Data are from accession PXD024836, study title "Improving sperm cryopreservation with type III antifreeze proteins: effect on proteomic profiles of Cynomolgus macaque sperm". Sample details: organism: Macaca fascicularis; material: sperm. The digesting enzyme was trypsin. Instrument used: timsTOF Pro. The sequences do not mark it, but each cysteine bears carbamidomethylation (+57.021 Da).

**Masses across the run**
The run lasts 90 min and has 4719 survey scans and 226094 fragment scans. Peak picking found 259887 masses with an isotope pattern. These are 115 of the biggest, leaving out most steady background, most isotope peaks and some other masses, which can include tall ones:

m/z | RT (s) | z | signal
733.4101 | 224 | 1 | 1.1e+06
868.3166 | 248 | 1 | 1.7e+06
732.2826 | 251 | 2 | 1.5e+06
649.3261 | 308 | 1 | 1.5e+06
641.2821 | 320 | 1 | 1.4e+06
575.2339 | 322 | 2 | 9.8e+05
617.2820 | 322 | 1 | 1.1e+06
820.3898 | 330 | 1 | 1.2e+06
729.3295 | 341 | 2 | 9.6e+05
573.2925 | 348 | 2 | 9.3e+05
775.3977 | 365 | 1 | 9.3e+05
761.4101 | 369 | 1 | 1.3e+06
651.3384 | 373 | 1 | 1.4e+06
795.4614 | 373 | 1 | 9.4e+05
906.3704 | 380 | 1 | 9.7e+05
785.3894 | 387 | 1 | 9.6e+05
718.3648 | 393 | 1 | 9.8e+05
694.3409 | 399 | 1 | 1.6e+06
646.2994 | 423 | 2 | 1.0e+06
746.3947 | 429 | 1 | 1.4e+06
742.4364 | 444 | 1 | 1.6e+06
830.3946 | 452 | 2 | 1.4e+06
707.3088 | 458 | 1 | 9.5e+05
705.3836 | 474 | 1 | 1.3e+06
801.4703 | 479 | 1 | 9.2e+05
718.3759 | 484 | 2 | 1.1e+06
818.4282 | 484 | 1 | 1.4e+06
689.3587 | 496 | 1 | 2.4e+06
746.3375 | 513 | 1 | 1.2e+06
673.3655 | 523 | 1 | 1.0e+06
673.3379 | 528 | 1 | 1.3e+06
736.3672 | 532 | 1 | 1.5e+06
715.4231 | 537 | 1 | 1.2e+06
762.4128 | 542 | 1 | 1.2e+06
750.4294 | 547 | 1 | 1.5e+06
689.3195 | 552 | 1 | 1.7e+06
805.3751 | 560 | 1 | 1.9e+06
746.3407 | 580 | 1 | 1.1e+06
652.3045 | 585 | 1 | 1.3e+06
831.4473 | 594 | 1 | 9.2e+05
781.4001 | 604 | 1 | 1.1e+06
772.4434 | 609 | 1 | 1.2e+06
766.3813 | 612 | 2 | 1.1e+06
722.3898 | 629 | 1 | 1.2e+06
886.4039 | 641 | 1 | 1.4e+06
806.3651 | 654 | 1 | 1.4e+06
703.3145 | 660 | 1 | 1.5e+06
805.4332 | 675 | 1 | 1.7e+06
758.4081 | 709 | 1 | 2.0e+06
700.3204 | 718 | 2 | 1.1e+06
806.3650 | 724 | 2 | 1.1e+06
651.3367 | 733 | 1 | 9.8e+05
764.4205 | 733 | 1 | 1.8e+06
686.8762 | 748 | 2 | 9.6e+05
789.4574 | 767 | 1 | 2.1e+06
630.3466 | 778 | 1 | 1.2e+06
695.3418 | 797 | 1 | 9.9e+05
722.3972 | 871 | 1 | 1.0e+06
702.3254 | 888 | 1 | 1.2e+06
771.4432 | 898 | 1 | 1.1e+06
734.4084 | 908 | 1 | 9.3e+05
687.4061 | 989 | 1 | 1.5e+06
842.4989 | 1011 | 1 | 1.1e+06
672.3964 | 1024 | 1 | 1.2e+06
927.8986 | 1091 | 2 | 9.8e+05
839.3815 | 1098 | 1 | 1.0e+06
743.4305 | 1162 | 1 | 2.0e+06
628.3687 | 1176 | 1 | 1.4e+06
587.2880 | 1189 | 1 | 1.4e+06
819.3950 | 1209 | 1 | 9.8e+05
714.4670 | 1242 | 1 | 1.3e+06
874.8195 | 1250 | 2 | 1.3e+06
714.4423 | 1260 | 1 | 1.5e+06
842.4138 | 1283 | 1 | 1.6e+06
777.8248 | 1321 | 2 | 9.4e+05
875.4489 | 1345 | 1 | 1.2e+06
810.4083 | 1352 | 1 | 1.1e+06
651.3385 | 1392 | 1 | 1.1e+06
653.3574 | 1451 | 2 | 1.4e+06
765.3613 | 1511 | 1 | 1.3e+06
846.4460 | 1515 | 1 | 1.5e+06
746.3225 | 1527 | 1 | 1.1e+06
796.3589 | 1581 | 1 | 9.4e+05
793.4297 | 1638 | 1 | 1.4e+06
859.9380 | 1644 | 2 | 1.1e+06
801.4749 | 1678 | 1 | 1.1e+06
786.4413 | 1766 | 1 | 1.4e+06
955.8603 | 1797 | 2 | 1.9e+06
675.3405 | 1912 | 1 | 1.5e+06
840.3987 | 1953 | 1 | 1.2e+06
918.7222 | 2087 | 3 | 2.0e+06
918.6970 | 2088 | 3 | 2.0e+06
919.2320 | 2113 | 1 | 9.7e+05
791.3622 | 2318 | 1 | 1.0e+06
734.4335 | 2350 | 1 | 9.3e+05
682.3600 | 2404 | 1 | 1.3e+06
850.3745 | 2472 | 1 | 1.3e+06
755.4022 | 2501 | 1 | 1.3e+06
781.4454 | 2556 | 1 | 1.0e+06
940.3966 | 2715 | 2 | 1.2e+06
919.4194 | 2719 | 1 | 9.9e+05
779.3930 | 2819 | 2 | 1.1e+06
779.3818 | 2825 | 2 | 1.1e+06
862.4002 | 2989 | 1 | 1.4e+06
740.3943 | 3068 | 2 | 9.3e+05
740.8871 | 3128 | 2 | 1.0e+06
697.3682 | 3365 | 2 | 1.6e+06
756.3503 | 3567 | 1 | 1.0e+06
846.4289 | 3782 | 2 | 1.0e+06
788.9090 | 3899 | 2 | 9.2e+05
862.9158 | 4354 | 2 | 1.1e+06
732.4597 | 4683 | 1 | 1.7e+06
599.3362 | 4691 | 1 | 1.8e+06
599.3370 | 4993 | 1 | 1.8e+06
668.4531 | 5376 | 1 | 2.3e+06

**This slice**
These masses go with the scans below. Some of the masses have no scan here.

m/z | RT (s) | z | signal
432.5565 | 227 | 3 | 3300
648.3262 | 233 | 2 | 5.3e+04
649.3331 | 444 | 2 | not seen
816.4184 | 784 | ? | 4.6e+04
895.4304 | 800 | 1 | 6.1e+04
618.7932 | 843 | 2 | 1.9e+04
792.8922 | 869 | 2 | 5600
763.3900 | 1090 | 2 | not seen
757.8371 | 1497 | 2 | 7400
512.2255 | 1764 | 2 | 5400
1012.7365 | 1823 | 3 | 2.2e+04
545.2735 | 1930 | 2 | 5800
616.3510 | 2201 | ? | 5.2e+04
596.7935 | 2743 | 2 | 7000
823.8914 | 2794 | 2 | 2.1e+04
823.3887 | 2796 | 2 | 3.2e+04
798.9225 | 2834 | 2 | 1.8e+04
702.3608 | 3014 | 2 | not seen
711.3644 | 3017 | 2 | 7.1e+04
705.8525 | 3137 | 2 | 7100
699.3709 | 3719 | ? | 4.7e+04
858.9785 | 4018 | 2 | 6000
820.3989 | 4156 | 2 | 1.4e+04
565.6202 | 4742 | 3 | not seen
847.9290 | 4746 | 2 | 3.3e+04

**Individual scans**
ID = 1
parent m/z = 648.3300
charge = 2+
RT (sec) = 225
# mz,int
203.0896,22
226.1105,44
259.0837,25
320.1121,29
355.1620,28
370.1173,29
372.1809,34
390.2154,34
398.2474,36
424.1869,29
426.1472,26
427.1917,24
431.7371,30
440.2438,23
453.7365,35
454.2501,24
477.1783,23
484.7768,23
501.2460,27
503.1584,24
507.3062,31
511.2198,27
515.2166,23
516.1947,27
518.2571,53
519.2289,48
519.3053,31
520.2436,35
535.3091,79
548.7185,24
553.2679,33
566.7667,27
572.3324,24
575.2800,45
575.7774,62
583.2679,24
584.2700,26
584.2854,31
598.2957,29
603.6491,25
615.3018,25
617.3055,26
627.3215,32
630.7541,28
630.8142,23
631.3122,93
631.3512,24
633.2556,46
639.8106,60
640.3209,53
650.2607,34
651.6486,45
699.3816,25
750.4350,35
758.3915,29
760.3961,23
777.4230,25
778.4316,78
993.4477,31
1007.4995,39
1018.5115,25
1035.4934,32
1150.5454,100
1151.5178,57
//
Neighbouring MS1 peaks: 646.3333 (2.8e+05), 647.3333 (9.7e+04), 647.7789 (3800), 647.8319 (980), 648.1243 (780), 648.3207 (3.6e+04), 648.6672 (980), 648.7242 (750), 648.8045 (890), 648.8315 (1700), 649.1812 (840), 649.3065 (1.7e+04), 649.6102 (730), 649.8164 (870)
Sequence: RLQHLEEENK
How sure: 98%
Runners-up: none
Identified fragments:
535.3091: b4
575.7774: b9²⁺ M+1
639.8106: precursor-NH3²⁺
518.2571: b8²⁺
519.2289: y4
575.2800: b9²⁺
398.2474: b3
453.7365: b7²⁺
372.1809: y3-H2O
1035.4934: b8
507.3062: a4
566.7667: b9-NH3²⁺
777.4230: b6
631.3512: b5-NH3
760.3961: b6-NH3

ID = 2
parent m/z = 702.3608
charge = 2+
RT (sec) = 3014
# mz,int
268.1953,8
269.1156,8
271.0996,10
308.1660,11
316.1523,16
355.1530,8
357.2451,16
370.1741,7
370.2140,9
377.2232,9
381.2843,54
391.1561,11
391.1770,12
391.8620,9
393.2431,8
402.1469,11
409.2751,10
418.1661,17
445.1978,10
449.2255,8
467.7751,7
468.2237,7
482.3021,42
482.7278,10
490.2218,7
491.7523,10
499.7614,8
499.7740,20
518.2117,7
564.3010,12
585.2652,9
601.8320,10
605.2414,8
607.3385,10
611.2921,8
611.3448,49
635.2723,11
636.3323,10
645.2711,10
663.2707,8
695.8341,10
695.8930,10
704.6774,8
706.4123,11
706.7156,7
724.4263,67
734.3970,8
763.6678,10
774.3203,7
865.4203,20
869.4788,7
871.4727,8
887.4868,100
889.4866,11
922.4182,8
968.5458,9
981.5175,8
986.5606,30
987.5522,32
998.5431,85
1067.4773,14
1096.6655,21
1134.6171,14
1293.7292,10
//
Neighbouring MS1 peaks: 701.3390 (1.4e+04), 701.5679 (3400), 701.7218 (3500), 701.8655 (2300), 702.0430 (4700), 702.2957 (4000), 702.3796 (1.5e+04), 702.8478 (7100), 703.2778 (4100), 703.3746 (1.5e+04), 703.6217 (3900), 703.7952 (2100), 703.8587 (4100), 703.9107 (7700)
Sequence: SNS[-18.0106]FVYLEPLPR
How sure: 45%
Runners-up: S[-18.0106]NSFVYLEPLPR, 40%
The fragments leave the site open.
Identified fragments, assuming the first:
887.4868: y7
724.4263: y6
611.3448: y5
482.3021: y4
986.5606: y8
418.1661: b4
706.4123: y6-H2O
271.0996: b3
968.5458: y8-H2O
922.4182: b8
663.2707: b6-NH3
869.4788: y7-H2O

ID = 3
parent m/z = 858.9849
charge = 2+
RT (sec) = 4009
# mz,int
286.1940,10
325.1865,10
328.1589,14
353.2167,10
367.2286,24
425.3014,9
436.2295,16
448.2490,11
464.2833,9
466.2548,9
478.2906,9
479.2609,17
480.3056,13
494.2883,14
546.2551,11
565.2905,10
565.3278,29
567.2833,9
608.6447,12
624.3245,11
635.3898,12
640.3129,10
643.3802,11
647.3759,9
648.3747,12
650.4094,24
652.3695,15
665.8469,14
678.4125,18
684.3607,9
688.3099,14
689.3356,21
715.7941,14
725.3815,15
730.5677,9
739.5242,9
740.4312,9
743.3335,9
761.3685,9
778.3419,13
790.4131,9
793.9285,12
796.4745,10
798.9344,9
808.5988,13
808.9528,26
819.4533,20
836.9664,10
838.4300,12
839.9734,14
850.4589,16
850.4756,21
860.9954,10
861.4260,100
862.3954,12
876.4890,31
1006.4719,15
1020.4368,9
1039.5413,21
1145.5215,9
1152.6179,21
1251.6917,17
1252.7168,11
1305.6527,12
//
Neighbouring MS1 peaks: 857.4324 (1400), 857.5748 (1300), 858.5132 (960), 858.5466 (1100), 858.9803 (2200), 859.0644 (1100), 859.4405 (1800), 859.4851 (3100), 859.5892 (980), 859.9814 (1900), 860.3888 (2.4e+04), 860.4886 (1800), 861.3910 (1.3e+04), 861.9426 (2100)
Sequence: TPGPIVIYQTLVYPR
How sure: 90%
Runners-up: none
Identified fragments:
876.4890: y7
565.3278: b6
1039.5413: y8
850.4756: precursor-NH3²⁺
1152.6179: y9
678.4125: b7
1251.6917: y10
448.2490: b5-H2O
466.2548: b5
647.3759: y5

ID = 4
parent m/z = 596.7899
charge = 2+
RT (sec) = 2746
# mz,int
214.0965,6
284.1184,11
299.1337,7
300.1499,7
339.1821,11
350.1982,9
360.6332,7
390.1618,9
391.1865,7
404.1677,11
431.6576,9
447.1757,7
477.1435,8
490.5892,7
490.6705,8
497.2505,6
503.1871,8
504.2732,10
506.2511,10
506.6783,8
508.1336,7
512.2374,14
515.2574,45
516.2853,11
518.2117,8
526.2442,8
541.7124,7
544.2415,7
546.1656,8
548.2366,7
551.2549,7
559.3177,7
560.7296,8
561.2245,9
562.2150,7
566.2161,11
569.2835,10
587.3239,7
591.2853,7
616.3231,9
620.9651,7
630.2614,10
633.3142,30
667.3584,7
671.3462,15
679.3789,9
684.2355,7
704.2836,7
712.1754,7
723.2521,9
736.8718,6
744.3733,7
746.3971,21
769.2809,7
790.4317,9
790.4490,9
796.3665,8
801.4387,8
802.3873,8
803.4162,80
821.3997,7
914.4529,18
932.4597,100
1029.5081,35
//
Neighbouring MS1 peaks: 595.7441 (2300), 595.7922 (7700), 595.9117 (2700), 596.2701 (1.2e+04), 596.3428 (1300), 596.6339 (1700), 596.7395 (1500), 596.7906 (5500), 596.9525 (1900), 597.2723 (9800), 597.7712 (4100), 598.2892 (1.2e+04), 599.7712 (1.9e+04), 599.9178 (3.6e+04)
Sequence: YPEGLELSER
How sure: 99%
Runners-up: none
Identified fragments:
932.4597: y8
803.4162: y7
515.2574: y9²⁺
1029.5081: y9
633.3142: y5
746.3971: y6
914.4529: y8-H2O
284.1184: internal-PEG
504.2732: y4
506.2511: y9-H2O²⁺
390.1618: b3
526.2442: internal-PEGLE
802.3873: b7
391.1865: y3
300.1499: internal-EGL

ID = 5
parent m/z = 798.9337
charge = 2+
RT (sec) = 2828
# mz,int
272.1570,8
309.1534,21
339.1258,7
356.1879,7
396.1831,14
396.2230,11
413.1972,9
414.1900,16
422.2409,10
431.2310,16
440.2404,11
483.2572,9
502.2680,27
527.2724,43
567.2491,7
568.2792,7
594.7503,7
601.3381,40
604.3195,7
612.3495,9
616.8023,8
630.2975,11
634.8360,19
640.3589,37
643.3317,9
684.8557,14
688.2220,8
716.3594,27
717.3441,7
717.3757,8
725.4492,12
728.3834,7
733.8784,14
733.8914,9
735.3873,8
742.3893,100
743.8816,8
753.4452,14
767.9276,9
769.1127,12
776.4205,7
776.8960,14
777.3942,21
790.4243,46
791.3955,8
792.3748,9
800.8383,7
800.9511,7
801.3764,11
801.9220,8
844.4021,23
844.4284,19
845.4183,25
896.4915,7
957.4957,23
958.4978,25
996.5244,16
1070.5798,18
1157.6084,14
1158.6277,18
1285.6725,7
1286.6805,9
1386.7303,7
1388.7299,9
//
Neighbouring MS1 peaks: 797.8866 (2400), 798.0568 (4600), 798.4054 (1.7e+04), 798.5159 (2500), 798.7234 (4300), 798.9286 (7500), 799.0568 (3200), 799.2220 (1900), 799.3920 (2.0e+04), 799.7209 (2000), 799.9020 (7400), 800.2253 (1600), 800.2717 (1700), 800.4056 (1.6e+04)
Sequence: IPTQSLLQDVAGQAR
How sure: 99%
Runners-up: none
Identified fragments:
742.3893: y14²⁺
790.4243: precursor-NH3²⁺
527.2724: b5
601.3381: y6
640.3589: b6
502.2680: y5
716.3594: y7
958.4978: y9 M+1
957.4957: y9
844.4284: y8
634.8360: y12-NH3²⁺
1070.5798: y10
996.5244: b9
431.2310: y4
684.8557: y13-H2O²⁺
753.4452: b7
1157.6084: y11
733.8784: y14-NH3²⁺
725.4492: a7
440.2404: b4
422.2409: b4-H2O
643.3317: y12²⁺
1286.6805: y12 M+1
1285.6725: y12
1386.7303: y13
356.1879: internal-VAGQ

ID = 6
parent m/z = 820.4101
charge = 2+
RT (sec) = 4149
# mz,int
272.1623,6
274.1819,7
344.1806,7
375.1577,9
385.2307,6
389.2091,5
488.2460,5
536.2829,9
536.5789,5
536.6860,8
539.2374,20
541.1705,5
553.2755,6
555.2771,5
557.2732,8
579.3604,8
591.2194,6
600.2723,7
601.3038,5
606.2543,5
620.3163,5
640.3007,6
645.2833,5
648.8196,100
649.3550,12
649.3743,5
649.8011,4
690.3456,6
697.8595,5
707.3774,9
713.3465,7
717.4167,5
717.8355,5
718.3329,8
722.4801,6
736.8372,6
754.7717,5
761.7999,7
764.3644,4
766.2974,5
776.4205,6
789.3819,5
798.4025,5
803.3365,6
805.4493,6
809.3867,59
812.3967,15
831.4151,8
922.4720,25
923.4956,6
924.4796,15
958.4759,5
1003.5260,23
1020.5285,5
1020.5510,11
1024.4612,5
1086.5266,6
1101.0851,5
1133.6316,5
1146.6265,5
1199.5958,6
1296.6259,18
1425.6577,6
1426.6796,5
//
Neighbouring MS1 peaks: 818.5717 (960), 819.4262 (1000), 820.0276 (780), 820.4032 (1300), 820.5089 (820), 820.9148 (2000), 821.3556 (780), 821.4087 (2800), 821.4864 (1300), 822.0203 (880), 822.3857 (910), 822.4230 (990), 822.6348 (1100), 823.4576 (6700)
Sequence: LTEPNYLCLFDVR
How sure: 90%
Runners-up: none
Identified fragments:
648.8196: y10²⁺
809.3867: y6
922.4720: y7
1296.6259: y10
536.2829: y4
718.3329: b6
831.4151: b7
344.1806: b3
274.1819: y2
713.3465: y11²⁺
1425.6577: y11
1199.5958: y9
640.3007: y10-NH3²⁺
1086.5266: b9-H2O
649.3743: y5
389.2091: y3
555.2771: b5
488.2460: internal-PNYL

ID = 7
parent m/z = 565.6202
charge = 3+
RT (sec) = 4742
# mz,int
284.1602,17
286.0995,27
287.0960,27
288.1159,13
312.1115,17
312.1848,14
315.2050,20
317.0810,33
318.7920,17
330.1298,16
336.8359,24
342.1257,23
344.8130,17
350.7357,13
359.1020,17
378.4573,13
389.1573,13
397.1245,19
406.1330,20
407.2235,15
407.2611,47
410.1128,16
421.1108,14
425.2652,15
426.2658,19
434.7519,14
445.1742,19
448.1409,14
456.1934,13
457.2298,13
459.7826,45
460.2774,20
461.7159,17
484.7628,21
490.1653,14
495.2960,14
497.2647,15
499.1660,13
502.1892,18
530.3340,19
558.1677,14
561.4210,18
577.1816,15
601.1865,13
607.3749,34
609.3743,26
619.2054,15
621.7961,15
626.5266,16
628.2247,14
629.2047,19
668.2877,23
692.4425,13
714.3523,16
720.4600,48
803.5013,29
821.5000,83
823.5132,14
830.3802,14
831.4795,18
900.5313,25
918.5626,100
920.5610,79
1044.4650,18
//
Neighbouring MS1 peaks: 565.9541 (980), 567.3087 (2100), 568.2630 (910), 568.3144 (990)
Sequence: AEECSSIPTLLSLFK
How sure: 99%
Runners-up: none
Identified fragments:
918.5626: y8
821.5000: y7
720.4600: y6
407.2611: y3
459.7826: y8²⁺
607.3749: y5
803.5013: y7-H2O
900.5313: y8-H2O
312.1115: b3-H2O
330.1298: b3
577.1816: b5
490.1653: b4

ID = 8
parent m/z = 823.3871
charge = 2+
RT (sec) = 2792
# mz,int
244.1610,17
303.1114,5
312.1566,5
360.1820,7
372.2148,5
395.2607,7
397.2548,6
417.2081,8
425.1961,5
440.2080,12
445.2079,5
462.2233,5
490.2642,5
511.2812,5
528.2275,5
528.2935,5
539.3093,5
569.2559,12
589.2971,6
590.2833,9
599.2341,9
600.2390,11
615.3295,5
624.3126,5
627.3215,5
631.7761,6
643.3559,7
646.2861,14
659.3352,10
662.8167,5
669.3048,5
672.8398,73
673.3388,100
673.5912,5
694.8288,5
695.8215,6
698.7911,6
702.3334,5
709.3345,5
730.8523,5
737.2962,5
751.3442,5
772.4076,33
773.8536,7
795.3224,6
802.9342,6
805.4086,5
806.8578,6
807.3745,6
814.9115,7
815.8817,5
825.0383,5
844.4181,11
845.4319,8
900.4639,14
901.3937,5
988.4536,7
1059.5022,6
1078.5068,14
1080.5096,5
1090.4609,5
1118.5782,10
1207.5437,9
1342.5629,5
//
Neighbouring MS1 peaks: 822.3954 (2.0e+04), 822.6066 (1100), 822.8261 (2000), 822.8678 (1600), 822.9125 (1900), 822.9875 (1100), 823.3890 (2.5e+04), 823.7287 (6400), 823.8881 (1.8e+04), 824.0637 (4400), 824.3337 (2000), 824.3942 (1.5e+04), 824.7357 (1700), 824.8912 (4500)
Sequence: WDPEAFQLAESQPK
How sure: 99%
Runners-up: none
Identified fragments:
673.3388: y12²⁺ M+1
672.8398: y12²⁺
772.4076: y7
244.1610: y2
900.4639: y8
659.3352: y6
1118.5782: y10
599.2341: b5
624.3126: y11²⁺
372.2148: y3

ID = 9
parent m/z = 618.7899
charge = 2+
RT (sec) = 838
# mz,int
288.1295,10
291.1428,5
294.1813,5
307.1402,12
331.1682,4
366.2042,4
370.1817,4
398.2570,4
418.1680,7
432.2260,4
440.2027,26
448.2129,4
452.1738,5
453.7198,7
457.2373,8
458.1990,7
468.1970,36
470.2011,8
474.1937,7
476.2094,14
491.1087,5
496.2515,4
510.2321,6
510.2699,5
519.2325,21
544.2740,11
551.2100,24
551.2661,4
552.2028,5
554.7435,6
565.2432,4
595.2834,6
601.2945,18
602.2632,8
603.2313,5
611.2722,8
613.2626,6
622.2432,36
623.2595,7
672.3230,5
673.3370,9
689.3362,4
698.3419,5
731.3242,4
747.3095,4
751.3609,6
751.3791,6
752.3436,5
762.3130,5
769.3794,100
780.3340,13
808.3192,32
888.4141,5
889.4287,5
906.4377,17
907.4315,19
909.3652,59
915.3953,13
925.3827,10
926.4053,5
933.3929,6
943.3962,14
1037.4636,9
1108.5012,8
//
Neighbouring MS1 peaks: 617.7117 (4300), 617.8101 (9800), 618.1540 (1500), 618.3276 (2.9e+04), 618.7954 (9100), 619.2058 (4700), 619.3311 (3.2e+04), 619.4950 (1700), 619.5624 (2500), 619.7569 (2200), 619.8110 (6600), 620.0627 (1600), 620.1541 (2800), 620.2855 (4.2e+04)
Sequence: GCLHPAGSYFK
How sure: 99%
Runners-up: none
Identified fragments:
769.3794: y7
468.1970: b4
440.2027: a4
601.2945: y5
906.4377: y8
476.2094: internal-PAGSY
943.3962: b9
780.3340: b8
544.2740: y4
925.3827: b9-H2O
457.2373: y3
453.7198: y8²⁺
751.3791: y7-H2O
889.4287: y8-NH3
888.4141: y8-H2O
294.1813: y2
752.3436: y7-NH3
510.2699: y9²⁺
762.3130: b8-H2O
672.3230: y6
565.2432: b5

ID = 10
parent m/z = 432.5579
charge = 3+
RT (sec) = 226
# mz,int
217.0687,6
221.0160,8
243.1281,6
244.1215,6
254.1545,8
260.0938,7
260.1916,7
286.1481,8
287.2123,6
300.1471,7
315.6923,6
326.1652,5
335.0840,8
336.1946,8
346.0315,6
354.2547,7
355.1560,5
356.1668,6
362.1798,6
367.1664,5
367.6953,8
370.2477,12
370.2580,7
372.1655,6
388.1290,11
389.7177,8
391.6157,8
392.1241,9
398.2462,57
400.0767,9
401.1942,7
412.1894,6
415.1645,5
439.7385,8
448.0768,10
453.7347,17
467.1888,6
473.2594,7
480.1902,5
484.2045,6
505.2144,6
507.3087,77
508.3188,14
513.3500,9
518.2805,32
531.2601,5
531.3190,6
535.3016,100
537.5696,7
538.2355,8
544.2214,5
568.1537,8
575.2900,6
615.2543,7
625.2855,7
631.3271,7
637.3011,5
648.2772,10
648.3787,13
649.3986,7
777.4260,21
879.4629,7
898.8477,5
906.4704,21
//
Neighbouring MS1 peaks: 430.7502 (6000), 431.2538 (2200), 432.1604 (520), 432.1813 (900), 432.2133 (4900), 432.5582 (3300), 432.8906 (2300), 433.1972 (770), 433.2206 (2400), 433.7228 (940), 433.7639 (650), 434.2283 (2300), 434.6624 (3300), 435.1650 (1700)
The same neutral mass as scan 1, at another charge and at about the same time. Shared peaks include that scan's b3, b4, b6 and b7²⁺.
Sequence: RLQHLEEENK
How sure: 99%
Runners-up: none
Identified fragments:
535.3016: b4
507.3087: a4
398.2462: b3
518.2805: b4-NH3
906.4704: b7
777.4260: b6
453.7347: b7²⁺
648.3787: b5
388.1290: internal-EEE
648.2772: y5
370.2580: a3
315.6923: b5-H2O²⁺
244.1215: y2-NH3

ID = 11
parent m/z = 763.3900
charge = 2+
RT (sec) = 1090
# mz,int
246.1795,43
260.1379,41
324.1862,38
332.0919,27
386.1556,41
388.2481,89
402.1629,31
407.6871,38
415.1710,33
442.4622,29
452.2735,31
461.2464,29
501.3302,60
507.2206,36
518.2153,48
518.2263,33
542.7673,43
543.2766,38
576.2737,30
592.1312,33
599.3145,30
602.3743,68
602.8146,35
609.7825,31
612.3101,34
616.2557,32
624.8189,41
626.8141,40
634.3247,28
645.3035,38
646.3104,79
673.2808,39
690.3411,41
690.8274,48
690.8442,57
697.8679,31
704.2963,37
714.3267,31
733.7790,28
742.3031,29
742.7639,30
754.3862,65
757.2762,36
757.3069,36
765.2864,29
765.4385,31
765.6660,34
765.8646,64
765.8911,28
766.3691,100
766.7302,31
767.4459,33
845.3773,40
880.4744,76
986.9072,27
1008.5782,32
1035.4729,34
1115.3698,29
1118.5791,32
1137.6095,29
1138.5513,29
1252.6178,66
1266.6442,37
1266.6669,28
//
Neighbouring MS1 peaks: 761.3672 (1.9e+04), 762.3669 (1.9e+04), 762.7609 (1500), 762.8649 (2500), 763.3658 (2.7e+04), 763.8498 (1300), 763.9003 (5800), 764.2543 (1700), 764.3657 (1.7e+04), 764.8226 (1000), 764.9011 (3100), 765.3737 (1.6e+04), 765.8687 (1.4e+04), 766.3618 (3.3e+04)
Sequence: MKEEKDYTILQK
How sure: 99%
Runners-up: none
Identified fragments:
388.2481: y3
646.3104: b5
880.4744: y7
602.3743: y5
754.3862: precursor-H2O²⁺
501.3302: y4
690.8442: b11²⁺ M+1
260.1379: b2
624.8189: y10-H2O²⁺
690.3411: b11²⁺
518.2263: b4
1008.5782: y8
697.8679: y11²⁺
765.4385: y6
1138.5513: b9
1137.6095: y9
1266.6669: y10

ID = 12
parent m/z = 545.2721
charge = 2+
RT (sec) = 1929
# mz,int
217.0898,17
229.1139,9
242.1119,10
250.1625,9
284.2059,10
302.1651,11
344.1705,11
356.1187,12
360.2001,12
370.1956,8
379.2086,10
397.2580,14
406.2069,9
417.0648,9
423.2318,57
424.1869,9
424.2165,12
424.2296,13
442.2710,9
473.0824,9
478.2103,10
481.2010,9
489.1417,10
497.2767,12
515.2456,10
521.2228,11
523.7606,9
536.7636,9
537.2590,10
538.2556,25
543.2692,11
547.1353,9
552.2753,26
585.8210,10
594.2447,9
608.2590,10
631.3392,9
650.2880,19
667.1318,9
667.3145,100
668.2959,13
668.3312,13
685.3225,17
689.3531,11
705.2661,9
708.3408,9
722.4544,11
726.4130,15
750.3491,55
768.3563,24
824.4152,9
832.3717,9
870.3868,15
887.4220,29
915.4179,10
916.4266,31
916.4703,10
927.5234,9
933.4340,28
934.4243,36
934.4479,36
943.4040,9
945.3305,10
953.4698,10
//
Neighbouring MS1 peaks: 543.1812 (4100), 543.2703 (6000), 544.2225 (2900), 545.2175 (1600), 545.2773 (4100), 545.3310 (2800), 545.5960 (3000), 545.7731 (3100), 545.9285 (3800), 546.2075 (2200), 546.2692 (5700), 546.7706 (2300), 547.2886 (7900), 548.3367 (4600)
Sequence: RTFFDTFR
How sure: 99%
Runners-up: none
Identified fragments:
667.3145: b5
423.2318: y3
750.3491: b6-H2O
933.4340: y7
538.2556: y4
768.3563: b6
650.2880: b5-NH3
685.3225: y5
668.2959: y5-NH3
521.2228: y4-NH3
915.4179: b7
536.7636: precursor-NH3²⁺
406.2069: y3-NH3

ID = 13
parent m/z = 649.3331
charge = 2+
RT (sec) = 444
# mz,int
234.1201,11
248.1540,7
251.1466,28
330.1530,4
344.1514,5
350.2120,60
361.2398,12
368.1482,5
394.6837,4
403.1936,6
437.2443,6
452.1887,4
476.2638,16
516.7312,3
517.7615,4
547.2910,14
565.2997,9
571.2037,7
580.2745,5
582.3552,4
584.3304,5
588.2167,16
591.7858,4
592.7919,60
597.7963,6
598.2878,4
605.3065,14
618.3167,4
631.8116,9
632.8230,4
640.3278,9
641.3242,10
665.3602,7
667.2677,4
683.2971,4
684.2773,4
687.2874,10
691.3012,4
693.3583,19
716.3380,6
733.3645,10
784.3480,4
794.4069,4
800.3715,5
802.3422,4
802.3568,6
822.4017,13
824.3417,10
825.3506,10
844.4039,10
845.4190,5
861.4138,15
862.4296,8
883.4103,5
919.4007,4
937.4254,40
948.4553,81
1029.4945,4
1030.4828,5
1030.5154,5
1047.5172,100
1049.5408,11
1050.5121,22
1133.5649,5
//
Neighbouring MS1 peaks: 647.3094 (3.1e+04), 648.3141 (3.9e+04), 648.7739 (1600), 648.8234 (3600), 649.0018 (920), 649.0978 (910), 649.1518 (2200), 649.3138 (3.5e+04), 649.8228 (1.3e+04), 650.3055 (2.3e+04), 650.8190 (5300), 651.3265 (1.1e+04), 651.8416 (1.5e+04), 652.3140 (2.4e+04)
Sequence: LHVSQQEDITK
How sure: 99%
Runners-up: none
Identified fragments:
1047.5172: y9
948.4553: y8
592.7919: y10²⁺
350.2120: b3
937.4254: b8
251.1466: b2
1050.5121: b9
693.3583: b6
476.2638: y4
861.4138: y7
547.2910: b5-H2O
605.3065: y5
822.4017: b7
361.2398: y3
733.3645: y6
565.2997: b5
640.3278: precursor-H2O²⁺
665.3602: a6
248.1540: y2
403.1936: b7-NH3²⁺
716.3380: y6-NH3
437.2443: b4
1030.4828: y9-NH3
344.1514: internal-SQQ
794.4069: a7

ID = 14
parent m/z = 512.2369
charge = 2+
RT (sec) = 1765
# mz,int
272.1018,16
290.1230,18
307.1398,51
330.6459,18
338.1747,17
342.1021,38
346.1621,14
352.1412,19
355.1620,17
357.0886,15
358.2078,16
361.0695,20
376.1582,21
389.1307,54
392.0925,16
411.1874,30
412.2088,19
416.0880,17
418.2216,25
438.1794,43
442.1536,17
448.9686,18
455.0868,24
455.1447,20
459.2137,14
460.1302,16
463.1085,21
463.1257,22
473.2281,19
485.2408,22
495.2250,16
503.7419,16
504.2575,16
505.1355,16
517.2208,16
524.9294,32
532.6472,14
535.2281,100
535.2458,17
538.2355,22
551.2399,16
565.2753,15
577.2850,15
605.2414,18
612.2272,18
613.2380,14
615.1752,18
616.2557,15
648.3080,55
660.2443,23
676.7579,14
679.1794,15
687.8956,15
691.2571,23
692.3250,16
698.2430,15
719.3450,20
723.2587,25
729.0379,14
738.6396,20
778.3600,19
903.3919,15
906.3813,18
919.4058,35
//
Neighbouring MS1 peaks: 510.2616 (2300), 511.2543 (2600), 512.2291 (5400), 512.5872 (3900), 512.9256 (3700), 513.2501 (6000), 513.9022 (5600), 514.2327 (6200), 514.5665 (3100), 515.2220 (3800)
Sequence: NFNLPMCK
How sure: 50%
Runners-up: none
Identified fragments:
535.2281: y4
648.3080: y5
307.1398: y2
438.1794: y3
376.1582: b3
517.2208: y4-H2O

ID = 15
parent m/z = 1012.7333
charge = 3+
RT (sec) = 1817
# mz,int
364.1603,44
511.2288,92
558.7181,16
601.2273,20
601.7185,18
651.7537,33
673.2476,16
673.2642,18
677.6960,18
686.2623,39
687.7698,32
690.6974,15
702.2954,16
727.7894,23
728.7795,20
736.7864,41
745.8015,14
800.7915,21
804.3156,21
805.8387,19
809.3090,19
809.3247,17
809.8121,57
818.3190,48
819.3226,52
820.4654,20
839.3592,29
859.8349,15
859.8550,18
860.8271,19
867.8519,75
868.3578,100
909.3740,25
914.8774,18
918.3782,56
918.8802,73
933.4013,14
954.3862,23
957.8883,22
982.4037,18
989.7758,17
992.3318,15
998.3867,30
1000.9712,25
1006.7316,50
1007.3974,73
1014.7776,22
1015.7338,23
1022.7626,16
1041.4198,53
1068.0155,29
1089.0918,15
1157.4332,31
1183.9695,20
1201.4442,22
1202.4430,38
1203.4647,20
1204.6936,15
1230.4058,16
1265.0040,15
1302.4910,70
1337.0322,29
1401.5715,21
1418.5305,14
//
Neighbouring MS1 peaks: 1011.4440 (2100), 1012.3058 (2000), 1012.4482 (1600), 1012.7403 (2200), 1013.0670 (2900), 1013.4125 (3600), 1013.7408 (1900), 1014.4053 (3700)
Sequence: FGNCGHPTEDQQTYVTCSDDNVFCGK
How sure: 90%
Runners-up: none
Identified fragments:
868.3578: b15²⁺ M+1
511.2288: y4
867.8519: b15²⁺
918.8802: b16²⁺ M+1
1302.4910: y11
809.8121: b14-NH3²⁺
918.3782: b16²⁺
1041.4198: y9
1006.7316: precursor-H2O³⁺
818.3190: b14²⁺
364.1603: y3
736.7864: b13²⁺
686.2623: b12²⁺
651.7537: y11²⁺
998.3867: b17²⁺
839.3592: y7
1337.0322: b23²⁺
909.3740: b16-H2O²⁺
727.7894: b13-H2O²⁺
954.3862: y8
1201.4442: y10
1401.5715: y12
601.2273: y10²⁺
809.3247: b14-H2O²⁺
673.2476: b6

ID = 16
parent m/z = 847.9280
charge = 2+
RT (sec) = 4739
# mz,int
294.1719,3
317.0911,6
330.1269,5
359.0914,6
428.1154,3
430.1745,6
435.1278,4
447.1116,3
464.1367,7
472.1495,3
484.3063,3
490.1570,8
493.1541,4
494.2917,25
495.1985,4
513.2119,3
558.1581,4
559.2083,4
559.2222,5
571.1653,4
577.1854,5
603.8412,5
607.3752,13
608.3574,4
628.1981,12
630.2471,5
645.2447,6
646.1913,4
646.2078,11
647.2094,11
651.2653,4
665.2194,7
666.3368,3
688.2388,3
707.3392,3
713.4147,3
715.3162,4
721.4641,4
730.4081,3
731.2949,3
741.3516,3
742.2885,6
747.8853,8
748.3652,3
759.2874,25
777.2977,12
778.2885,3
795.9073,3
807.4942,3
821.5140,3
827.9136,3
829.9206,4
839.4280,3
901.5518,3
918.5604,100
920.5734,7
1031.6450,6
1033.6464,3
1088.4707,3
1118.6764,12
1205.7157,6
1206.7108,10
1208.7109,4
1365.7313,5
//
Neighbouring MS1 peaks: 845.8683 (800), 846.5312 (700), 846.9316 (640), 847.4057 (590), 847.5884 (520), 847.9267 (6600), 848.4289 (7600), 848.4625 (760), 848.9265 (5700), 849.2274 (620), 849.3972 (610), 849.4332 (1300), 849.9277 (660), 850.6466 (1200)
Same neutral mass as scan 7, in a different charge state and at about the same time. Recurring here: scan 7's b3, b4, b5, y5, y7 and y8.
Sequence: AEECSSIPTLLSLFK
How sure: 99%
Runners-up: none
Identified fragments:
918.5604: y8
759.2874: b7-H2O
494.2917: y4
607.3752: y5
777.2977: b7
1118.6764: y10
646.2078: b6-H2O
747.8853: y13²⁺
490.1570: b4
1031.6450: y9
1205.7157: y11
577.1854: b5
330.1269: b3
1365.7313: y12
839.4280: precursor-NH3²⁺
1088.4707: b10
821.5140: y7
472.1495: b4-H2O

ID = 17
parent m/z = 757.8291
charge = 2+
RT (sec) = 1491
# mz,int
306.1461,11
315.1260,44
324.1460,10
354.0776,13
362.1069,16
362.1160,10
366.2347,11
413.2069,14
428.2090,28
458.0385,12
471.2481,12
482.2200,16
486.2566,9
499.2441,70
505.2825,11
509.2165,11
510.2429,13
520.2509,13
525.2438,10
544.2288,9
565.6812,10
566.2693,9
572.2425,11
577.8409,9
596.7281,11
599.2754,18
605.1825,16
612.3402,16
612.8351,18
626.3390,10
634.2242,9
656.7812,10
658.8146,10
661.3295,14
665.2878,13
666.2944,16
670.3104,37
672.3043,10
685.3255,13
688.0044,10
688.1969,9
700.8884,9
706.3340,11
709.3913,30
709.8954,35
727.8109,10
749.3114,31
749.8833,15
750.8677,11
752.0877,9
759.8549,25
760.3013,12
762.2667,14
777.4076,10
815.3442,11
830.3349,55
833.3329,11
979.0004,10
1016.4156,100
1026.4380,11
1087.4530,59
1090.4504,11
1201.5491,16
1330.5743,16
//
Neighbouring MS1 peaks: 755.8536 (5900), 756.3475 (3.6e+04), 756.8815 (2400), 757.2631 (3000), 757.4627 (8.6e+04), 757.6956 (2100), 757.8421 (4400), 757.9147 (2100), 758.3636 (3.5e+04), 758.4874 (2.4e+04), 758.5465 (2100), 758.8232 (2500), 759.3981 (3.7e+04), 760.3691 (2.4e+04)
Sequence: NAELAWCQEEHK
How sure: 99%
Runners-up: none
Identified fragments:
1016.4156: y7
499.2441: b5
1087.4530: y8
830.3349: y6
315.1260: b3
670.3104: y5
749.3114: precursor-NH3²⁺
428.2090: b4
482.2200: b5-NH3
413.2069: y3
665.2878: y10²⁺
685.3255: b6
471.2481: a5
656.7812: y10-NH3²⁺
544.2288: y8²⁺

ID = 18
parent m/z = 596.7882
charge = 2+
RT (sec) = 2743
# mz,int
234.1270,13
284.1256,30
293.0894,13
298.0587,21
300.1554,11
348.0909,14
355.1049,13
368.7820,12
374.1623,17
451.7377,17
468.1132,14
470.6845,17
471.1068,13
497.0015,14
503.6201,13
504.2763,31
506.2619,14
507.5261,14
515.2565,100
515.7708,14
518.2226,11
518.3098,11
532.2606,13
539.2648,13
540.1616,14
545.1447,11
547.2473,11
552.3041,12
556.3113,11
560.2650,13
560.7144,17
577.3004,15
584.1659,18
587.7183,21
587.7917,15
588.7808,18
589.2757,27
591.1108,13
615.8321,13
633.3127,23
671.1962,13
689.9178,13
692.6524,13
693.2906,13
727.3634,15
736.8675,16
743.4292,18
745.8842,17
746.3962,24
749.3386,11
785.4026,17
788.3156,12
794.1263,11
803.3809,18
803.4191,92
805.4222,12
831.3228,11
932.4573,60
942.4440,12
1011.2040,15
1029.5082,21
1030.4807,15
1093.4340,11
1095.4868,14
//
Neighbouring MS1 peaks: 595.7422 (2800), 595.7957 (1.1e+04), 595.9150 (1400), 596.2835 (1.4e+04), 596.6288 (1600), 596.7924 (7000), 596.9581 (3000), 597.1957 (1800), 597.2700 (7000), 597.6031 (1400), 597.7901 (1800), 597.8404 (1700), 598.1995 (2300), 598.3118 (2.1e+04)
Same precursor as scan 4 and at about the same time. Shared peaks include scan 4's y4, y5, y6, y7, y8, y9 and y9²⁺.
Sequence: YPEGLELSER
How sure: 99%
Runners-up: none
Identified fragments:
515.2565: y9²⁺
803.4191: y7
932.4573: y8
504.2763: y4
746.3962: y6
633.3127: y5
1029.5082: y9
374.1623: y3-NH3
785.4026: y7-H2O
560.2650: b5

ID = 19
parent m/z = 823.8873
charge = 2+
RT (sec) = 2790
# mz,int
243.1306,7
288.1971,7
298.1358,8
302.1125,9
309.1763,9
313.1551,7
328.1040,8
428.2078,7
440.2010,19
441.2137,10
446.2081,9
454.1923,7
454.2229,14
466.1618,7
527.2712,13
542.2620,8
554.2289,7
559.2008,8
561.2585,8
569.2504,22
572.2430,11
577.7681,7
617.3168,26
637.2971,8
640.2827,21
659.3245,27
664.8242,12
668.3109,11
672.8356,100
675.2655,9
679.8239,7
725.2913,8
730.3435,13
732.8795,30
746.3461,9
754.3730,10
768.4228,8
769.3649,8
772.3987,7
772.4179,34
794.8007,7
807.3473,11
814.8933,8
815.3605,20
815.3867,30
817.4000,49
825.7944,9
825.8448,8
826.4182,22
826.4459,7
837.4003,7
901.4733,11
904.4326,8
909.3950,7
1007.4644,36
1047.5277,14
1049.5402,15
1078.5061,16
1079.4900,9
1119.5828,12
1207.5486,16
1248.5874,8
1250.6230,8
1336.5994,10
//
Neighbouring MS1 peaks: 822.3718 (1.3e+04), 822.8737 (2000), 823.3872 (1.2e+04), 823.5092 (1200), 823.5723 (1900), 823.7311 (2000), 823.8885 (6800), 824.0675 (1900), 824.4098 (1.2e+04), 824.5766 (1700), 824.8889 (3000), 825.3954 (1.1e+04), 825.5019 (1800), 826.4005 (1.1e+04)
Sequence: WDPEAFQLAESQPK via the M+1 peak
How sure: 55%
Runners-up: none
Identified fragments:
672.8356: y12²⁺
772.4179: y7
659.3245: y6
1047.5277: y9
730.3435: y13²⁺
302.1125: b2
298.1358: internal-PEA

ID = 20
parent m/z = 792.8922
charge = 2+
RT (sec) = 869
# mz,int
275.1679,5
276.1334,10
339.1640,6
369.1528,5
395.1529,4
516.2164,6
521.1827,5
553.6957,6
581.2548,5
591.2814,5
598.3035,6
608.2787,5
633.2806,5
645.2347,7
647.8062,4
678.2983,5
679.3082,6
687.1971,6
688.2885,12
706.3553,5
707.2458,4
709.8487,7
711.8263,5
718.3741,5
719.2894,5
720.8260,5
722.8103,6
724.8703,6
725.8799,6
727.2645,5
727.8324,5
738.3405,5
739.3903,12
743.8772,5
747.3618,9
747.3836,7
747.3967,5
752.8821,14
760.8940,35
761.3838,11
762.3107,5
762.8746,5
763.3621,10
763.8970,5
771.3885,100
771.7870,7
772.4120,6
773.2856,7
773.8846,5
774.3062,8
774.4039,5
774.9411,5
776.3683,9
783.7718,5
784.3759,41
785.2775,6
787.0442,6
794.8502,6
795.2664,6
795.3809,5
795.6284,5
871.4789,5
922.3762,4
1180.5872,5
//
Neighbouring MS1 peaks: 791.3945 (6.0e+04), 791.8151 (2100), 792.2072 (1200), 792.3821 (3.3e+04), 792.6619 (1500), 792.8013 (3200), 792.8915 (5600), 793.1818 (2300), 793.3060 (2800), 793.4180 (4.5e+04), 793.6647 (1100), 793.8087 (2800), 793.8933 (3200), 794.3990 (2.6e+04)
Sequence: unassigned

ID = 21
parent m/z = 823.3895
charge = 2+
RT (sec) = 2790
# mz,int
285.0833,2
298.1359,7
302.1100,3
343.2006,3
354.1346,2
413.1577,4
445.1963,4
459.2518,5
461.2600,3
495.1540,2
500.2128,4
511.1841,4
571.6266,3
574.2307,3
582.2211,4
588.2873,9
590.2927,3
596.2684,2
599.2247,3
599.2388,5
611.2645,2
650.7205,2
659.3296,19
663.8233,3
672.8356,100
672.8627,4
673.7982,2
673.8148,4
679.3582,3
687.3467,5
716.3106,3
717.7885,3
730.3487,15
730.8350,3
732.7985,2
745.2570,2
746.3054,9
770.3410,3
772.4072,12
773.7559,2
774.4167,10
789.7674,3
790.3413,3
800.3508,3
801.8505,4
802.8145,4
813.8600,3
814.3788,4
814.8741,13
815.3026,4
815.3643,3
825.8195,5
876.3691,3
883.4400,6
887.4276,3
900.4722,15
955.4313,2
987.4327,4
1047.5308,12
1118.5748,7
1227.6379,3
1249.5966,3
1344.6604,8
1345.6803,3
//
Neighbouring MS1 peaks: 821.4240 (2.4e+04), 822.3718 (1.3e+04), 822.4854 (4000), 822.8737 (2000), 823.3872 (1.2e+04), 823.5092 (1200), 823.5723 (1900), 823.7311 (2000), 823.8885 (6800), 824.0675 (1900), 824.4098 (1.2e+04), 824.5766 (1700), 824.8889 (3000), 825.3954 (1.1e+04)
Same precursor as scan 8 and at about the same time. Shared peaks include scan 8's b5, y6, y7, y8, y10 and y12²⁺.
Sequence: WDPEAFQLAESQPK
How sure: 99%
Runners-up: none
Identified fragments:
672.8356: y12²⁺
659.3296: y6
900.4722: y8
730.3487: y13²⁺
814.8741: precursor-NH3²⁺
772.4072: y7
1047.5308: y9
588.2873: y5
746.3054: b6
1344.6604: y12
1118.5748: y10
298.1359: internal-PEA
883.4400: y8-NH3
459.2518: y4
599.2388: b5
814.3788: precursor-H2O²⁺
987.4327: b8
302.1100: b2
663.8233: y12-H2O²⁺

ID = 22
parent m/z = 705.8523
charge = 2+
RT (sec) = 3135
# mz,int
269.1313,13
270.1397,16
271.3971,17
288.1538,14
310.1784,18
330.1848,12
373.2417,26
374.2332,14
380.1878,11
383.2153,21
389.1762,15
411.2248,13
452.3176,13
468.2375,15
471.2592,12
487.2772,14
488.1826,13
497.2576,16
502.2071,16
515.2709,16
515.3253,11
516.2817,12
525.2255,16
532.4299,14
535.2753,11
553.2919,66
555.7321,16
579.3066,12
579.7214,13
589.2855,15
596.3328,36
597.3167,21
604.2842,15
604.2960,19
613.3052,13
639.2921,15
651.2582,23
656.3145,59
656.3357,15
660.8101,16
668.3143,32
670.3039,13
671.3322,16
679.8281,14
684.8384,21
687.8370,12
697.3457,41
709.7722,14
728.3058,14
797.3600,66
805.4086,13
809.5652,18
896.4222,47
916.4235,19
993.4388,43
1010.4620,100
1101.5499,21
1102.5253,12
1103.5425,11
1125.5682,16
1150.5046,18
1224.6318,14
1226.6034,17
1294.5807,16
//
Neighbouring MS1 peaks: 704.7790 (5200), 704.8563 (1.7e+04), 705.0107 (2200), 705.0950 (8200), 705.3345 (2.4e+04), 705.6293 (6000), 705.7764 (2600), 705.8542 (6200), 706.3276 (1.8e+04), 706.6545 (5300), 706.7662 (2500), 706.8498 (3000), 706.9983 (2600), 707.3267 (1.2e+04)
Sequence: VSTLNVEDKDYK
How sure: 99%
Runners-up: none
Identified fragments:
1010.4620: y8
553.2919: y4
797.3600: y6
656.3145: y11²⁺
896.4222: y7
993.4388: y8-NH3
697.3457: precursor-NH3²⁺
596.3328: b6-H2O
668.3143: y5
1101.5499: b10
597.3167: b6-NH3
604.2960: y10-NH3²⁺
310.1784: y2
515.2709: b5
270.1397: b3-H2O
1294.5807: y11-NH3
497.2576: b5-H2O
1224.6318: y10
288.1538: b3
535.2753: y4-H2O

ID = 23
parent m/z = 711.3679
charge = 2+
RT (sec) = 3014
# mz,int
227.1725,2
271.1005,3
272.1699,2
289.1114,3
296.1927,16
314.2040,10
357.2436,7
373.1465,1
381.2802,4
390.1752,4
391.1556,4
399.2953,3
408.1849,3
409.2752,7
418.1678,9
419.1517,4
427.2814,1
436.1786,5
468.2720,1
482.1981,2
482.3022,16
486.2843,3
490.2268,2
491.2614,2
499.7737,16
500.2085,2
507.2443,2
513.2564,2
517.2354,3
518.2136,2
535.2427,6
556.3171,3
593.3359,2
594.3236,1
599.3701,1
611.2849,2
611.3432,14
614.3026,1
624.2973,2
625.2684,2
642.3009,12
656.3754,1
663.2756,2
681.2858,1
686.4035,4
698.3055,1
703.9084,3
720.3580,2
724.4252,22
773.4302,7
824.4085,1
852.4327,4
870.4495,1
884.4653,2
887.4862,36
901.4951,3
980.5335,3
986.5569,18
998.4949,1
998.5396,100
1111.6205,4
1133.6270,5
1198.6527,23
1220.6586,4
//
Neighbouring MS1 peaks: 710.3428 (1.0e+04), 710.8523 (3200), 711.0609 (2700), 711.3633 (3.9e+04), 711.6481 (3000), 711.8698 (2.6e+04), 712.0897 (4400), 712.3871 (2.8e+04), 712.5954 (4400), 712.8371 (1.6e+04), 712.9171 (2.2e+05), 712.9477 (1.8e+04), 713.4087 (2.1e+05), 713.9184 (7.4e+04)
Sequence: SNSFVYLEPLPR
How sure: 99%
Runners-up: none
Identified fragments:
887.4862: y7
724.4252: y6
986.5569: y8
482.3022: y4
611.3432: y5
418.1678: b4-H2O
535.2427: b5
436.1786: b4
1133.6270: y9
1220.6586: y10
419.1517: b4-NH3
517.2354: b5-H2O
289.1114: b3
271.1005: b3-H2O
408.1849: a4
272.1699: y2
518.2136: b5-NH3
593.3359: y5-H2O
594.3236: y5-NH3
698.3055: b6
681.2858: b6-NH3
870.4495: y7-NH3

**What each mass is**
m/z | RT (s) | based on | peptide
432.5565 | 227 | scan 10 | RLQHLEEENK
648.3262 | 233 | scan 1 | RLQHLEEENK
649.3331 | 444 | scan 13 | LHVSQQEDITK
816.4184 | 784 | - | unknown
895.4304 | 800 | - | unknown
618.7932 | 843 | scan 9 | GCLHPAGSYFK
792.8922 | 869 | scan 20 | unknown
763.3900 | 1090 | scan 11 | MKEEKDYTILQK
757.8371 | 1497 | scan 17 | NAELAWCQEEHK
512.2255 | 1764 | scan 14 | NFNLPMCK (uncertain)
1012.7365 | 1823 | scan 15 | FGNCGHPTEDQQTYVTCSDDNVFCGK
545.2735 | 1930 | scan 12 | RTFFDTFR
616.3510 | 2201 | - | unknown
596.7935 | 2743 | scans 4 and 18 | YPEGLELSER
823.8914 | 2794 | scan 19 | WDPEAFQLAESQPK via the M+1 peak (uncertain)
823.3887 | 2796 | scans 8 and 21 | WDPEAFQLAESQPK
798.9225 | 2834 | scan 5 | IPTQSLLQDVAGQAR
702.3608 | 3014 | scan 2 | SNS[-18.0106]FVYLEPLPR (site uncertain)
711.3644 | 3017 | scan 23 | SNSFVYLEPLPR
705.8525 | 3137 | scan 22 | VSTLNVEDKDYK
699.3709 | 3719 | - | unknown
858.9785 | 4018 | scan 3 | TPGPIVIYQTLVYPR
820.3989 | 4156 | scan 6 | LTEPNYLCLFDVR
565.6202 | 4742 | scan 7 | AEECSSIPTLLSLFK
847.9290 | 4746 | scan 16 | AEECSSIPTLLSLFK